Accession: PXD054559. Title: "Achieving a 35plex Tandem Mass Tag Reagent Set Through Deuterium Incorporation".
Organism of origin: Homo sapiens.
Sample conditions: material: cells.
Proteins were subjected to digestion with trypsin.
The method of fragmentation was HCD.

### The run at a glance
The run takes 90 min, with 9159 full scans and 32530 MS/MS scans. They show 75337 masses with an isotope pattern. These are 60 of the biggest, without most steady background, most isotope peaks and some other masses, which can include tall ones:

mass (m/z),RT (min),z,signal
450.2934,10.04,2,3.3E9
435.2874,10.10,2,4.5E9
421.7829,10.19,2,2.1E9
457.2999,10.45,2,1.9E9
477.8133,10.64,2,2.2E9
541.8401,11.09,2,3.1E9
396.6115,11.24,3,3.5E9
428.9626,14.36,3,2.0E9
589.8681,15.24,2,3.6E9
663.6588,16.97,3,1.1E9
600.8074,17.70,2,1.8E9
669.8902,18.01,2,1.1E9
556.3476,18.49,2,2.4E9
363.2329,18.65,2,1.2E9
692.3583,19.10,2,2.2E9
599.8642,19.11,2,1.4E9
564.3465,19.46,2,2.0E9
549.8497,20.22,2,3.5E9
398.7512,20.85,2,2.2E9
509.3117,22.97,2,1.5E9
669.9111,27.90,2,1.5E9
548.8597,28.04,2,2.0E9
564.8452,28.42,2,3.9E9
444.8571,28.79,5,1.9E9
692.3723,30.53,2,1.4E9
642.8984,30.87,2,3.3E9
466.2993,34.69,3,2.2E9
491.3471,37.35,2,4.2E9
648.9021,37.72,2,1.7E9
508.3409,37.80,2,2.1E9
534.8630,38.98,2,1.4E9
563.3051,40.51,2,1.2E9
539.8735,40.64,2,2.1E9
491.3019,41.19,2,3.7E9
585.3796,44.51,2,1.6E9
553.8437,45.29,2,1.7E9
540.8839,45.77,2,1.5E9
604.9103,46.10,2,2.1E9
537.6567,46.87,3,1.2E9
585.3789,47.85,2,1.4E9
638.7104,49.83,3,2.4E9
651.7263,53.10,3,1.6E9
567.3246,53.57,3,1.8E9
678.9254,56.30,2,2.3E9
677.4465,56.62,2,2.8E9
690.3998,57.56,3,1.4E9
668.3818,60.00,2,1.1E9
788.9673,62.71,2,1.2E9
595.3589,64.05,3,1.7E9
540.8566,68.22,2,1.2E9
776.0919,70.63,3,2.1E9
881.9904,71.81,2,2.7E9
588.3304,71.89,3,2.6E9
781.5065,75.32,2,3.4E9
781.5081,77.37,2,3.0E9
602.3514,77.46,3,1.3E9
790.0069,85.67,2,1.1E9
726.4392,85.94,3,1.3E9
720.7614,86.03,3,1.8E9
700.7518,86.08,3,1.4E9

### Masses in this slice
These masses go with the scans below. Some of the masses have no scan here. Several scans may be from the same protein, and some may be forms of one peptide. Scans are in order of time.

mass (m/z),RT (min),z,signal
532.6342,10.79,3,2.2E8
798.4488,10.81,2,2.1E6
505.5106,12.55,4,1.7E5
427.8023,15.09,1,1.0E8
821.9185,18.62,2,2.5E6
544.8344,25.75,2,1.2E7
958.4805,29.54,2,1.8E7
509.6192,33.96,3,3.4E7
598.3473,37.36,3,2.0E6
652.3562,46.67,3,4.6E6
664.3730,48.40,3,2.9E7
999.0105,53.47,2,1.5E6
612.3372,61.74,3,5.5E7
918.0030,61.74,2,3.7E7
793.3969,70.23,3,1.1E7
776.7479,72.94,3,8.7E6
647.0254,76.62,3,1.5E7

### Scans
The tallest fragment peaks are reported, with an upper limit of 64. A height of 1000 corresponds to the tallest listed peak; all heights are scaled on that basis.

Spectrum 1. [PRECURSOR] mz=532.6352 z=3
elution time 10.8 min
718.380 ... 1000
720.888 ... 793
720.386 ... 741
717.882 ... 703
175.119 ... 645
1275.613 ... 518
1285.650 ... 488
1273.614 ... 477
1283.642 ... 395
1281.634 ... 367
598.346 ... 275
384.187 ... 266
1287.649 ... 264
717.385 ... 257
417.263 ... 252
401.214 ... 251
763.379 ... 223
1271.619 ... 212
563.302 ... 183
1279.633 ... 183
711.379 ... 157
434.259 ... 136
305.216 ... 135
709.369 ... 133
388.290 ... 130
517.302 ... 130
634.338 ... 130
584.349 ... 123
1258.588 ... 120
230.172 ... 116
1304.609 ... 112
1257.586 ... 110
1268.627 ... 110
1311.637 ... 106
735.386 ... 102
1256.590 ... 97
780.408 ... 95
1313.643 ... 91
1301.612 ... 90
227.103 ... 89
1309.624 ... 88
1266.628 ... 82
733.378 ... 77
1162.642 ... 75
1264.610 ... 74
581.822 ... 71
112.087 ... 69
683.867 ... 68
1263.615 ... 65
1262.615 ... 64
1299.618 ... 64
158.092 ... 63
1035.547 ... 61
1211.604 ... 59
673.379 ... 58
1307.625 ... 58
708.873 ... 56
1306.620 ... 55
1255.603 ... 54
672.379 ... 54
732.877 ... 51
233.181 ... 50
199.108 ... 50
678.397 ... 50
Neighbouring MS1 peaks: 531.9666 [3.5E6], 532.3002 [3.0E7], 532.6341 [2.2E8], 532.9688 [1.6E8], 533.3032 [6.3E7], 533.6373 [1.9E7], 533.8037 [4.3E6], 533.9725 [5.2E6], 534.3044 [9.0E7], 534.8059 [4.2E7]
Top hit: [+304.2071]-EEAEK[+304.2071]PER (confidence 0.99)
Explained peaks: y1 +R 175.119 | y3 +PE 401.214 | y4 2+ +K[+304.2071] 417.263 | y6 2+ +AE 517.302 | y7 +E 1162.642 | y7 2+ 581.822 | b1 +[+304.2071]-E 434.259 | b2 +E 563.302 | b3 +A 634.338 | b4 +E 763.379 | b5 2+ +K[+304.2071] 598.346 | y1-NH3 158.092 | y3-NH3 384.187 | a4 735.386 | imm(R-NH3) 112.087 | intact tag 305.216

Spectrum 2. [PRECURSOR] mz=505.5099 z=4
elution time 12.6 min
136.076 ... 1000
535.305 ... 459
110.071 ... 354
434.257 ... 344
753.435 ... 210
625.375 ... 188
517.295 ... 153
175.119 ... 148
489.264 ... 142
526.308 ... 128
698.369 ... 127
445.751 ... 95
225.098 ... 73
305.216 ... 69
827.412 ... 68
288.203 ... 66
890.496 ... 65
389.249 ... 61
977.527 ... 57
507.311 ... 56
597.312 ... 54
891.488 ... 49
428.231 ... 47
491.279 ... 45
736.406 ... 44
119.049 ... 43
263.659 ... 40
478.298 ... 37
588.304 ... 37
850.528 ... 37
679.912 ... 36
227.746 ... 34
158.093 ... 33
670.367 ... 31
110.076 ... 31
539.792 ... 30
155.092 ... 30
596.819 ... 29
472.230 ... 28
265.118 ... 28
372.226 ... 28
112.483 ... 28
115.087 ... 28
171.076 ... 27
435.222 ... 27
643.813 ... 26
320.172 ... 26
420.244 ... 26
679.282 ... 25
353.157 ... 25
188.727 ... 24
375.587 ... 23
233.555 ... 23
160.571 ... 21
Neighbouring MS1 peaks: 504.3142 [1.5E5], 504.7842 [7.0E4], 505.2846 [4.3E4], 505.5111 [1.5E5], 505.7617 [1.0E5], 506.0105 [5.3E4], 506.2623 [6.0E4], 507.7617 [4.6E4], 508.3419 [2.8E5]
Top hit: [+304.2071]-ETYENTSHQVHTLR (confidence 0.99)
Explained peaks: y1 +R 175.119 | y2 +L 288.203 | y3 +T 389.249 | y4 +H 526.308 | y4 2+ 263.659 | y5 +V 625.375 | y6 +Q 753.435 | y7 +H 890.496 | y7 2+ 445.751 | y8 +S 977.527 | y8 2+ 489.264 | y9 2+ +T 539.792 | y10 2+ +N 596.819 | b1 +[+304.2071]-E 434.257 | b2 +T 535.305 | b3 +Y 698.369 | b4 +E 827.412 | y1-NH3 158.093 | y3-NH3 372.226 | y6-NH3 736.406 | y10-NH3 2+ 588.304 | b2-H2O 517.295 | a2 507.311 | a3 670.367 | internal SH 225.098 | internal TY 265.118 | internal SHQ 353.157 | imm(H) 110.071 | imm(Y) 136.076 | intact tag 305.216

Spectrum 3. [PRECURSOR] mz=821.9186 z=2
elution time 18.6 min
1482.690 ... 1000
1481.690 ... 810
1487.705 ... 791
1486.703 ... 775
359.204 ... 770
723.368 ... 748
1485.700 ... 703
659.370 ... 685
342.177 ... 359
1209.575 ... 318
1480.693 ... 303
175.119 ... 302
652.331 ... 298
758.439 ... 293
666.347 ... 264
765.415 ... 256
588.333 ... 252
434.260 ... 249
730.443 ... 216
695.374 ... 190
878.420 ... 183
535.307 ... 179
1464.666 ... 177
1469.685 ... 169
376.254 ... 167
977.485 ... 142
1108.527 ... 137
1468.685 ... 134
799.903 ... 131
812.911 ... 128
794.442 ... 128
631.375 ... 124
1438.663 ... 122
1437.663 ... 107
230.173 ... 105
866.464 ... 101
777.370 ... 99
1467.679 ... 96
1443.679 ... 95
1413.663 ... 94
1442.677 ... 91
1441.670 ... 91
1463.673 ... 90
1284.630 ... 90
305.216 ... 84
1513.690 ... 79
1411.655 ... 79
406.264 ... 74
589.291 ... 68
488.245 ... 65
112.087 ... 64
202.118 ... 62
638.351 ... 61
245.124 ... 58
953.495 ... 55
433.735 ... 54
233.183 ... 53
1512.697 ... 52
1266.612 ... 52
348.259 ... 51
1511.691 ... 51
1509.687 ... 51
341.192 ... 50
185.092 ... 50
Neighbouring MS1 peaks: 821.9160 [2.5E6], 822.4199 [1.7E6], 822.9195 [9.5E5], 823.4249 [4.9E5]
Top hit: [+304.2071]-ETMVTSTTEPSR (confidence 0.99)
Explained peaks: y1 +R 175.119 | y3 +PS 359.204 | y4 +E 488.245 | y5 +T 589.291 | y7 +ST 777.370 | y8 +T 878.420 | y9 +V 977.485 | y10 +M 1108.527 | y11 +T 1209.575 | b1 +[+304.2071]-E 434.260 | b2 +T 535.307 | b3 +M 666.347 | b4 +V 765.415 | b5 +T 866.464 | b6 +S 953.495 | b9 +TTE 1284.630 | y2-NH3 245.124 | y3-H2O 341.192 | y3-NH3 342.177 | b9-H2O 1266.612 | a1 406.264 | a3 638.351 | parent-H2O 2+ 812.911 | imm(R-NH3) 112.087 | intact tag 305.216

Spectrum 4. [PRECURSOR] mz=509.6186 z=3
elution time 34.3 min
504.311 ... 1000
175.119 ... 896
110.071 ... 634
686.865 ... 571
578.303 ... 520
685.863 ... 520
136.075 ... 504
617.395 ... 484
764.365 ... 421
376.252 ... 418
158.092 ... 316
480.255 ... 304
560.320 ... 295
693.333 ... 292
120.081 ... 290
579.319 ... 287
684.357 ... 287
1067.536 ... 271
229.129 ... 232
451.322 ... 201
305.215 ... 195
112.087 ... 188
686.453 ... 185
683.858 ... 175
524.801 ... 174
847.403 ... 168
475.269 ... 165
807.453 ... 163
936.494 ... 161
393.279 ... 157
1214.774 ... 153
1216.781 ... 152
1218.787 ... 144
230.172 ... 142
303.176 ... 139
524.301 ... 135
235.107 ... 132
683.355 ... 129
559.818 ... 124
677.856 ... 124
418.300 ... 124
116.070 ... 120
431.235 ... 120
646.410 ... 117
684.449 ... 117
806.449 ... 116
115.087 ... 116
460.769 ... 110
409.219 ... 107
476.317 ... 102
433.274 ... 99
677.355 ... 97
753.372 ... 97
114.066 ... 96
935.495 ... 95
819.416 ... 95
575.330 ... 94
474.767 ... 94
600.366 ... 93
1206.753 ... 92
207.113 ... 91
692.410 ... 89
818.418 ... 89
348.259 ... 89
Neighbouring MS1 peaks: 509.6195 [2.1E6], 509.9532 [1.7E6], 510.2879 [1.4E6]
Top hit: [+304.2071]-RMENLVAYAR (confidence 0.99)
Explained peaks: y1 +R 175.119 | y3 +YA 409.219 | y4 +A 480.255 | y5 +V 579.319 | y6 +L 692.410 | y7 +N 806.449 | y8 +E 935.495 | b5 2+ 474.767 | b6 2+ +V 524.301 | b7 2+ +A 559.818 | y1-NH3 158.092 | y2-NH3 229.129 | b2-NH3 575.330 | b4-NH3 818.418 | imm(R-NH3) 112.087 | imm(Y) 136.075 | intact tag 305.215 | b6 2+ iso1 524.801

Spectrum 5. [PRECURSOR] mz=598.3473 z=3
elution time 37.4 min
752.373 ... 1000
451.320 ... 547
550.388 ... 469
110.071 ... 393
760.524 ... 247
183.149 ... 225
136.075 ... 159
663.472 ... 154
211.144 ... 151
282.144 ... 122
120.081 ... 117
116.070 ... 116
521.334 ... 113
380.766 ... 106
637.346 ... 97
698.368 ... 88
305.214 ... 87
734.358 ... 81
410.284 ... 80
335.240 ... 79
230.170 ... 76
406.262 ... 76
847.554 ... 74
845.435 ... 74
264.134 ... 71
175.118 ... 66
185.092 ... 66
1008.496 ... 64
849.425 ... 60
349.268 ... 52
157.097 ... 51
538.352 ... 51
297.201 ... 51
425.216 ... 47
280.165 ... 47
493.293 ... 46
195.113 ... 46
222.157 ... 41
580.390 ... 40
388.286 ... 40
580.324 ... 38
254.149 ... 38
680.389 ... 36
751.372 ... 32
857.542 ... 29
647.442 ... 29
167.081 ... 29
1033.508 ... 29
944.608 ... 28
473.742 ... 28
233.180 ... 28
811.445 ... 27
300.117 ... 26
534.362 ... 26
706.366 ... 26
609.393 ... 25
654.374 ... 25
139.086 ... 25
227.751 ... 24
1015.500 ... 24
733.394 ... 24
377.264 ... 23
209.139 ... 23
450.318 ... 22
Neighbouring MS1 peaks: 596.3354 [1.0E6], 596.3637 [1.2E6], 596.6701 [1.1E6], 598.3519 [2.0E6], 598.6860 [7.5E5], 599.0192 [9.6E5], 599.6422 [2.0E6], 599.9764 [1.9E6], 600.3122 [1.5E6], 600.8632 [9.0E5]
Top hit: [+304.2071]-TSSGDPPSPLVK[+304.2071] (confidence 0.99)
Explained peaks: y1 +K[+304.2071] 451.320 | y2 +V 550.388 | y3 +L 663.472 | y4 +P 760.524 | y4 2+ 380.766 | y5 +S 847.554 | y6 +P 944.608 | y7 2+ +P 521.334 | b1 +[+304.2071]-T 406.262 | b2 +S 493.293 | b3 +S 580.324 | b4 +G 637.346 | b5 +D 752.373 | b6 +P 849.425 | b8 +PS 1033.508 | b5-H2O 734.358 | b8-H2O 1015.500 | internal PS-CO 157.097 | internal PS-H2O 167.081 | internal PL-CO 183.149 | internal PS 185.092 | internal PP 195.113 | internal PL 211.144 | internal PPS-H2O 264.134 | internal PPS 282.144 | intact tag 305.214

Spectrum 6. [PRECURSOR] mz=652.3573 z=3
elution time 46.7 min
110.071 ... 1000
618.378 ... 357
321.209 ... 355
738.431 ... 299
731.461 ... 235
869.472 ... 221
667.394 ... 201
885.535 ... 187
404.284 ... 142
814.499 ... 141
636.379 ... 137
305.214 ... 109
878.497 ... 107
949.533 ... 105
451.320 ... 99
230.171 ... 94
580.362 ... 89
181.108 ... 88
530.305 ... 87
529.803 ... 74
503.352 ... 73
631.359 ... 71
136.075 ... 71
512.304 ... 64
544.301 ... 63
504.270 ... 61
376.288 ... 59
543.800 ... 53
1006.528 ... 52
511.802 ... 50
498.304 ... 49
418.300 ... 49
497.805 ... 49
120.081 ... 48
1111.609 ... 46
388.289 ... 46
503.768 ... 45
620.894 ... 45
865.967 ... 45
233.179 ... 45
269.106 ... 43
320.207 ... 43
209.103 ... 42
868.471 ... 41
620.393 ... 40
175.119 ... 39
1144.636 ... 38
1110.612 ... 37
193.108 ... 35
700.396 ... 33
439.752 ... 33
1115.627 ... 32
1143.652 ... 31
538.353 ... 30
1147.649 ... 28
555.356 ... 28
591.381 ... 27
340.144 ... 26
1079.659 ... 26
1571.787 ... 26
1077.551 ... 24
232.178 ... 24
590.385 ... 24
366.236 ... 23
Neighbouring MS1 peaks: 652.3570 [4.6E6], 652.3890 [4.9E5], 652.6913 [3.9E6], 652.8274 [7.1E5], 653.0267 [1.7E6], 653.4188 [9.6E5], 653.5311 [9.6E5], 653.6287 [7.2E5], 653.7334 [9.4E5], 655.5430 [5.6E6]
Top hit: [+304.2071]-VVDLM[+15.9949]AHMASK[+304.2071]E (confidence 0.99)
Explained peaks: y2 +K[+304.2071]E 580.362 | y3 +S 667.394 | y4 +A 738.431 | y5 +M 869.472 | y6 +H 1006.528 | y6 2+ 503.768 | b1 +[+304.2071]-V 404.284 | b2 +V 503.352 | b3 +D 618.378 | b4 +L 731.461 | b5 +M[+15.9949] 878.497 | b6 +A 949.533 | b7 2+ +H 543.800 | b5-CH4SO 814.499 | b6-CH4SO 885.535 | a1 376.288 | a3 590.385 | internal AH-CO 181.108 | internal AH 209.103 | internal HM 269.106 | internal AHM 340.144 | internal ASK[+304.2071] 591.381 | imm(H) 110.071 | intact tag 305.214 | b7 2+ iso1 544.301

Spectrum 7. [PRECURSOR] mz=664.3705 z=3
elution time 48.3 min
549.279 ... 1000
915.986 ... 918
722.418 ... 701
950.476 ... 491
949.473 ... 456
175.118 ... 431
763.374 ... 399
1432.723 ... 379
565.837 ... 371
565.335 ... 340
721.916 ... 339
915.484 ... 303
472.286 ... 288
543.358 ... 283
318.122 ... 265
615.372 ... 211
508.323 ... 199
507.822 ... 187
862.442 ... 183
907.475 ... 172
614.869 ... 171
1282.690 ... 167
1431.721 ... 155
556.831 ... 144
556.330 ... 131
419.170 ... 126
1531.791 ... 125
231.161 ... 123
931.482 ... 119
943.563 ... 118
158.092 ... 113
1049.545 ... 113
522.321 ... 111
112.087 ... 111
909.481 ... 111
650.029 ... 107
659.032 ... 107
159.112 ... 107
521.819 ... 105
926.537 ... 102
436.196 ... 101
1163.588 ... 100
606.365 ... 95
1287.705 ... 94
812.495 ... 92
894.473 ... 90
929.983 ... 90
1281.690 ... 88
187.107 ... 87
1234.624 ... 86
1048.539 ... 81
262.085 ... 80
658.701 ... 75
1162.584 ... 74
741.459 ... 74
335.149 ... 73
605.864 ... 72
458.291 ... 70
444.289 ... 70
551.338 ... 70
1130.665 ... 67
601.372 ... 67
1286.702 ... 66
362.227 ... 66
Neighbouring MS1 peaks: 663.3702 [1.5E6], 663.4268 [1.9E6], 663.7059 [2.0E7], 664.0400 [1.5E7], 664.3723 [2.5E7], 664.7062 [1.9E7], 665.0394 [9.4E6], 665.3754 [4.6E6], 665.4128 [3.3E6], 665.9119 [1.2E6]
Top hit: [+304.2071]-RVPTANVSVVDLTC[+57.0215]R (confidence 0.99)
Explained peaks: y1 +R 175.118 | y2 +C[+57.0215] 335.149 | y3 +T 436.196 | y4 +L 549.279 | y6 +VD 763.374 | y7 +V 862.442 | y8 +S 949.473 | y9 +V 1048.539 | y10 +N 1162.584 | y13 +PTA 1431.721 | b1 2+ +[+304.2071]-R 231.161 | b6 943.563 | b6 2+ 472.286 | b7 2+ +V 521.819 | b8 2+ +S 565.335 | b9 2+ +V 614.869 | b11 2+ +VD 721.916 | y1-NH3 158.092 | y2-NH3 318.122 | y3-NH3 419.170 | b2-NH3 543.358 | b4-NH3 741.459 | b5-NH3 812.495 | b6-NH3 926.537 | b8-H2O 2+ 556.330 | b9-H2O 2+ 605.864 | parent-NH3 3+ 658.701 | internal VS-CO 159.112 | internal VS 187.107 | internal TC[+57.0215] 262.085 | imm(R-NH3) 112.087 | b7 2+ iso1 522.321 | b8-H2O 2+ iso1 556.831 | b8 2+ iso1 565.837 | b9-H2O 2+ iso1 606.365 | b9 2+ iso1 615.372 | parent-NH3 3+ iso1 659.032 | y8 iso1 950.476 | y10 iso1 1163.588

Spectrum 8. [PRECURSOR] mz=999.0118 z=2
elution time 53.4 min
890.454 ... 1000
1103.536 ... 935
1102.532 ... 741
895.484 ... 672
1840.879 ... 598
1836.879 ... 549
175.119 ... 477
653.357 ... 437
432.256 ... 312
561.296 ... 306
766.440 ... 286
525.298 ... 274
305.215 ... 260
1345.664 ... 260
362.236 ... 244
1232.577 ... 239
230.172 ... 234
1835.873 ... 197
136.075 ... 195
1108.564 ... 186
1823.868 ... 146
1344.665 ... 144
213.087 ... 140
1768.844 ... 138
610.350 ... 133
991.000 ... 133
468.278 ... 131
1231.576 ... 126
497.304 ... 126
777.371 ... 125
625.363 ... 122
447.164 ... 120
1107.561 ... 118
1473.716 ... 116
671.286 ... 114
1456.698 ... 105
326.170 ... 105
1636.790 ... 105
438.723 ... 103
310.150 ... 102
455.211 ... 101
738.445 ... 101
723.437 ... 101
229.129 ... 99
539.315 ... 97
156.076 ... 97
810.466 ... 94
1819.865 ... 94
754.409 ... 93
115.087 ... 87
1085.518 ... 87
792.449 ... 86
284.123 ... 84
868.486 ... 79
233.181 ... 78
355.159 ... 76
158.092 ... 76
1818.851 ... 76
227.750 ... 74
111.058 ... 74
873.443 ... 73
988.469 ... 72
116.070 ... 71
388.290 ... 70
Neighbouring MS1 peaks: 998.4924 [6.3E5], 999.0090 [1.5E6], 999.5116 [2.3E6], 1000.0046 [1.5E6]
Top hit: [+304.2071]-GYQLEPDLSEEVSAR (confidence 0.99)
Explained peaks: y1 +R 175.119 | y4 +VSA 432.256 | y5 +E 561.296 | y7 +SE 777.371 | y8 +L 890.454 | y10 +PD 1102.532 | y11 +E 1231.576 | y12 +L 1344.665 | b1 +[+304.2071]-G 362.236 | b2 +Y 525.298 | b3 +Q 653.357 | b4 +L 766.440 | b5 +E 895.484 | b7 +PD 1107.561 | y1-NH3 158.092 | y2-NH3 229.129 | y10-NH3 1085.518 | a2 497.304 | a3 625.363 | a4 738.445 | internal PD 213.087 | internal PDL 326.170 | internal LEPD 455.211 | internal PDLSEE 671.286 | imm(Y) 136.075 | intact tag 305.215 | y10 iso1 1103.536

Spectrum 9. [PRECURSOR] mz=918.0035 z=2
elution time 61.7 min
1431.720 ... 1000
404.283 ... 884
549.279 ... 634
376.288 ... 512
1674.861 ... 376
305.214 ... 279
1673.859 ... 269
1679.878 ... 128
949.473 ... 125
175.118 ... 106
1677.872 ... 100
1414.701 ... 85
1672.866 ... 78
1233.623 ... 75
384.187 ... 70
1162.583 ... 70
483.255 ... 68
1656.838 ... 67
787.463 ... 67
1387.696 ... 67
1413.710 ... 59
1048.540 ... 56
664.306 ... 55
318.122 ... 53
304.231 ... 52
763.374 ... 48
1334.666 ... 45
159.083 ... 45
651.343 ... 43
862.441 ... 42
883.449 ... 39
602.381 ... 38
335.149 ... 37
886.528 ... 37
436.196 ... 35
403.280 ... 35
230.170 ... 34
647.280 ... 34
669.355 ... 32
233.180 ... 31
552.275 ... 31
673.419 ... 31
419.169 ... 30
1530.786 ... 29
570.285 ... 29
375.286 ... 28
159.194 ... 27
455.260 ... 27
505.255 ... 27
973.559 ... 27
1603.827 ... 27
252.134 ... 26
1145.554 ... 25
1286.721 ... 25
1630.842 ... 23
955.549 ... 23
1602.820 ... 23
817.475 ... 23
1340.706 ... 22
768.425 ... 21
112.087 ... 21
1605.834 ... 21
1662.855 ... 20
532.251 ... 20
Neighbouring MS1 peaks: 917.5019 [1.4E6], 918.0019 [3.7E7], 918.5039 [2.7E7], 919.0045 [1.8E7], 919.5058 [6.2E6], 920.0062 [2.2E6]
Against scan 7, the neutral mass is about 156.10 Da lighter. The peaks in common include scan 7's y3, y4, y6, y7, y8, y9, y10 and y13. Shifted by that mass: that scan's b6 to 787.463 (b5 here).
Top hit: [+304.2071]-VPTANVSVVDLTC[+57.0215]R (confidence 0.99)
Explained peaks: y1 +R 175.118 | y2 +C[+57.0215] 335.149 | y3 +T 436.196 | y4 +L 549.279 | y5 +D 664.306 | y6 +V 763.374 | y7 +V 862.441 | y8 +S 949.473 | y9 +V 1048.540 | y10 +N 1162.583 | y11 +A 1233.623 | y12 +T 1334.666 | y13 +P 1431.720 | b1 +[+304.2071]-V 404.283 | b3 +PT 602.381 | b4 +A 673.419 | b5 +N 787.463 | b6 +V 886.528 | b7 +S 973.559 | b10 +VVD 1286.721 | y2-NH3 318.122 | y3-NH3 419.169 | y4-NH3 532.251 | y5-NH3 647.280 | y10-NH3 1145.554 | y13-H2O 1413.710 | y13-NH3 1414.701 | b7-H2O 955.549 | a1 376.288 | internal PTAN 384.187 | internal PTANV 483.255 | internal PTANVS 570.285 | imm(R-NH3) 112.087 | intact tag 305.214

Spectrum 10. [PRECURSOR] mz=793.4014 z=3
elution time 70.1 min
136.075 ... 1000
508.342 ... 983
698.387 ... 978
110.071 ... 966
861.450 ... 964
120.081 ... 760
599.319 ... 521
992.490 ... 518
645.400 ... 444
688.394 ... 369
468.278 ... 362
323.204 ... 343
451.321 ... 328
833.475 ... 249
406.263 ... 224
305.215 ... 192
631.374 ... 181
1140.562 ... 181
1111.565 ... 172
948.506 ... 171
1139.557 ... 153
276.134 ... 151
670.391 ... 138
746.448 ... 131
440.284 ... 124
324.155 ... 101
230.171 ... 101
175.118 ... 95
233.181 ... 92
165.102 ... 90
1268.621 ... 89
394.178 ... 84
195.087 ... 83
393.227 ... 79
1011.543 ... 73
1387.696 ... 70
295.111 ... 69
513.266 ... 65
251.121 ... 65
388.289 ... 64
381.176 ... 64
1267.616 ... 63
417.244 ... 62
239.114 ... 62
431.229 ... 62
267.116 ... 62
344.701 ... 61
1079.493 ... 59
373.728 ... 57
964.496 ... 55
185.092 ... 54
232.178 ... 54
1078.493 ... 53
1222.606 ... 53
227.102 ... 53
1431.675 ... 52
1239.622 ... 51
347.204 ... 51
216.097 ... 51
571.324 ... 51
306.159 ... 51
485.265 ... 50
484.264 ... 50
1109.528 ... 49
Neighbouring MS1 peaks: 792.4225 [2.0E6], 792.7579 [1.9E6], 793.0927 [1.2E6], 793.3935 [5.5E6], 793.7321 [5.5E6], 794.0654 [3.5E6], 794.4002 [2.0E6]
Top hit: [+304.2071]-YMVYMFQYDSTHGK[+304.2071] (confidence 0.99)
Explained peaks: y1 +K[+304.2071] 451.321 | y2 +G 508.342 | y3 +H 645.400 | y3 2+ 323.204 | y4 +T 746.448 | y4 2+ 373.728 | y5 +S 833.475 | y5 2+ 417.244 | y6 +D 948.506 | y7 +Y 1111.565 | y8 +Q 1239.622 | b1 +[+304.2071]-Y 468.278 | b2 +M 599.319 | b3 +V 698.387 | b4 +Y 861.450 | b5 +M 992.490 | b6 +F 1139.557 | b7 +Q 1267.616 | y8-NH3 1222.606 | a1 440.284 | a2 571.324 | a3 670.391 | a5 964.496 | internal HG 195.087 | internal TH 239.114 | internal YM-CO 267.116 | internal FQ 276.134 | internal YM 295.111 | internal MVY 394.178 | imm(H) 110.071 | imm(F) 120.081 | imm(Y) 136.075 | intact tag 305.215 | b6 iso1 1140.562 | b7 iso1 1268.621

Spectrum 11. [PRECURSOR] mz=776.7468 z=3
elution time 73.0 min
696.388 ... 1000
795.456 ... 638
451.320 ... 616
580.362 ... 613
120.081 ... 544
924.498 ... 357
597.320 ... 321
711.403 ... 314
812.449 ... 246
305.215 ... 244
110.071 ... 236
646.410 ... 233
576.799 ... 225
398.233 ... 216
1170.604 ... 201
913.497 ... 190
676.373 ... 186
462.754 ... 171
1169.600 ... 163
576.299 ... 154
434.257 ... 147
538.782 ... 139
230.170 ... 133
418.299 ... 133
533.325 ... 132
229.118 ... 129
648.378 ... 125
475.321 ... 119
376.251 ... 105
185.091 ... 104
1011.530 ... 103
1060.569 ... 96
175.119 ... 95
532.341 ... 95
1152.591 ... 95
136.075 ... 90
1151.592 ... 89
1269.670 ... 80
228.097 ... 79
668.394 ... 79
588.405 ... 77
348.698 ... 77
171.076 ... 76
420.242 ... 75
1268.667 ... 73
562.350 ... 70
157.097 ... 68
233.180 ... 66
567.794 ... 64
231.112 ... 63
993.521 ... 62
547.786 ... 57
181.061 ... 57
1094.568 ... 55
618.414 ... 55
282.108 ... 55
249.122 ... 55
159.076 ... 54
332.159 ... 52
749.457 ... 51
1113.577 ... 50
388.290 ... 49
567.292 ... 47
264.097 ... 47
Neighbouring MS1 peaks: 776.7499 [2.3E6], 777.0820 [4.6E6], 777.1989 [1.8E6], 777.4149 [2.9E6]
Top hit: [+304.2071]-EYVVESTGVFTTMEK[+304.2071] (confidence 0.99)
Explained peaks: y1 +K[+304.2071] 451.320 | y2 +E 580.362 | y3 +M 711.403 | y4 +T 812.449 | y5 +T 913.497 | y6 +F 1060.569 | b1 +[+304.2071]-E 434.257 | b2 +Y 597.320 | b3 +V 696.388 | b4 +V 795.456 | b5 +E 924.498 | b6 +S 1011.530 | b8 +TG 1169.600 | b9 +V 1268.667 | y2-H2O 562.350 | b6-H2O 993.521 | b7-H2O 1094.568 | b8-H2O 1151.592 | a3 668.394 | internal GV 157.097 | internal TG 159.076 | internal VE 229.118 | internal FT-H2O 231.112 | internal FT 249.122 | imm(F) 120.081 | imm(Y) 136.075 | intact tag 305.215 | b8-H2O iso1 1152.591 | b8 iso1 1170.604 | b9 iso1 1269.670

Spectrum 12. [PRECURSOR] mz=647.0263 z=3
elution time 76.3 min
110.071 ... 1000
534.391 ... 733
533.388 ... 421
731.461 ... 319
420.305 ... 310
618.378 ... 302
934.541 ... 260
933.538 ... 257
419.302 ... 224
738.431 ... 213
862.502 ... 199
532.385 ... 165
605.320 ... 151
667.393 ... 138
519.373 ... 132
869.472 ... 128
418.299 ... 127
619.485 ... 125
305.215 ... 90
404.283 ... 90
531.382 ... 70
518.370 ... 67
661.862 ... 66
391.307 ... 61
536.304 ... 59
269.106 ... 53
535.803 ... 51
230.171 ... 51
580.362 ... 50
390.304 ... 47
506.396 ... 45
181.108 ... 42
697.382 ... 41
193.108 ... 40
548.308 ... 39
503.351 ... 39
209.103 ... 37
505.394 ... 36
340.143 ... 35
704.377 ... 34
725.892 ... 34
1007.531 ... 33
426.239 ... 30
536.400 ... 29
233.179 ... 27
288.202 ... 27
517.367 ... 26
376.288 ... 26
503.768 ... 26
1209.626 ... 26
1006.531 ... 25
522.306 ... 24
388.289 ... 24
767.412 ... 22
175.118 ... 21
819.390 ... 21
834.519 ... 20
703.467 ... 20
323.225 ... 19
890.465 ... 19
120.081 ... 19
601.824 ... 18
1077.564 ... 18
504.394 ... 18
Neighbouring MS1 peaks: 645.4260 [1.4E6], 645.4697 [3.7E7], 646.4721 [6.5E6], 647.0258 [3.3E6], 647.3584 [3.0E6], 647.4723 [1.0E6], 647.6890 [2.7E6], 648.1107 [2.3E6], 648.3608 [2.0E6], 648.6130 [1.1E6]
Compared with scan 6, this peptide measures about 15.99 Da lighter. The peaks in common include scan 6's b3, b4, y2, y3, y4, y5, y6 and y6 2+. Moved by the same mass, divided by the ion's charge: scan 6's b5 to 862.502, b6 to 933.538, b7 2+ to 535.803.
Top hit: [+304.2071]-VVDLMAHMASK[+304.2071]E (confidence 0.99)
Explained peaks: y2 +K[+304.2071]E 580.362 | y3 +S 667.393 | y4 +A 738.431 | y5 +M 869.472 | y6 +H 1006.531 | y6 2+ 503.768 | y7 +A 1077.564 | b1 +[+304.2071]-V 404.283 | b2 +V 503.351 | b3 +D 618.378 | b4 +L 731.461 | b5 +M 862.502 | b6 +A 933.538 | b7 2+ +H 535.803 | a1 376.288 | a4 703.467 | internal AH-CO 181.108 | internal AH 209.103 | internal HM 269.106 | internal MAH 340.143 | imm(H) 110.071 | intact tag 305.215 | b7 2+ iso1 536.304 | b6 iso1 934.541

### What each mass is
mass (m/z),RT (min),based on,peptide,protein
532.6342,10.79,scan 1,[+304.2071]-EEAEK[+304.2071]PER,PRKCSH
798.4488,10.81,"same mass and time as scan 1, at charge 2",[+304.2071]-EEAEK[+304.2071]PER,PRKCSH
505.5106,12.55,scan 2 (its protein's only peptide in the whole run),[+304.2071]-ETYENTSHQVHTLR,FMNL3 (rests on one peptide)
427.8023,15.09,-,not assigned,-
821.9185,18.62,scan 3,[+304.2071]-ETMVTSTTEPSR,PRKCSH
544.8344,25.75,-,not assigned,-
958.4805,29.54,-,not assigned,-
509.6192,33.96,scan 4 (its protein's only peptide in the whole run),[+304.2071]-RMENLVAYAR,EP300 (rests on one peptide)
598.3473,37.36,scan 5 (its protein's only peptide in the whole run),[+304.2071]-TSSGDPPSPLVK[+304.2071],CDCA3 (rests on one peptide)
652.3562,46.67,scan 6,[+304.2071]-VVDLM[+15.9949]AHMASK[+304.2071]E,GAPDH
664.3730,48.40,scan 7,[+304.2071]-RVPTANVSVVDLTC[+57.0215]R,GAPDH
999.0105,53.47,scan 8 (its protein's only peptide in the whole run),[+304.2071]-GYQLEPDLSEEVSAR,SENP2 (rests on one peptide)
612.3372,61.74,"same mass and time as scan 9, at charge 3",[+304.2071]-VPTANVSVVDLTC[+57.0215]R,GAPDH
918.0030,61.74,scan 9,[+304.2071]-VPTANVSVVDLTC[+57.0215]R,GAPDH
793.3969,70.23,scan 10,[+304.2071]-YMVYMFQYDSTHGK[+304.2071],GAPDH
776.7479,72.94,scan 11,[+304.2071]-EYVVESTGVFTTMEK[+304.2071],GAPDH
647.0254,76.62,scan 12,[+304.2071]-VVDLMAHMASK[+304.2071]E,GAPDH

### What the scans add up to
- Scans 1 and 3: 2 peptides of Glucosidase 2 subunit beta (PRKCSH, P14314). These scans cover residues 181-188 and 488-499 of its 528 residues.
- Scans 6, 7, 9, 10, 11 and 12: 5 peptides of Glyceraldehyde-3-phosphate dehydrogenase (GAPDH, P04406). These scans cover residues 42-55, 93-107, 234-248 and 324-335 of its 335 residues.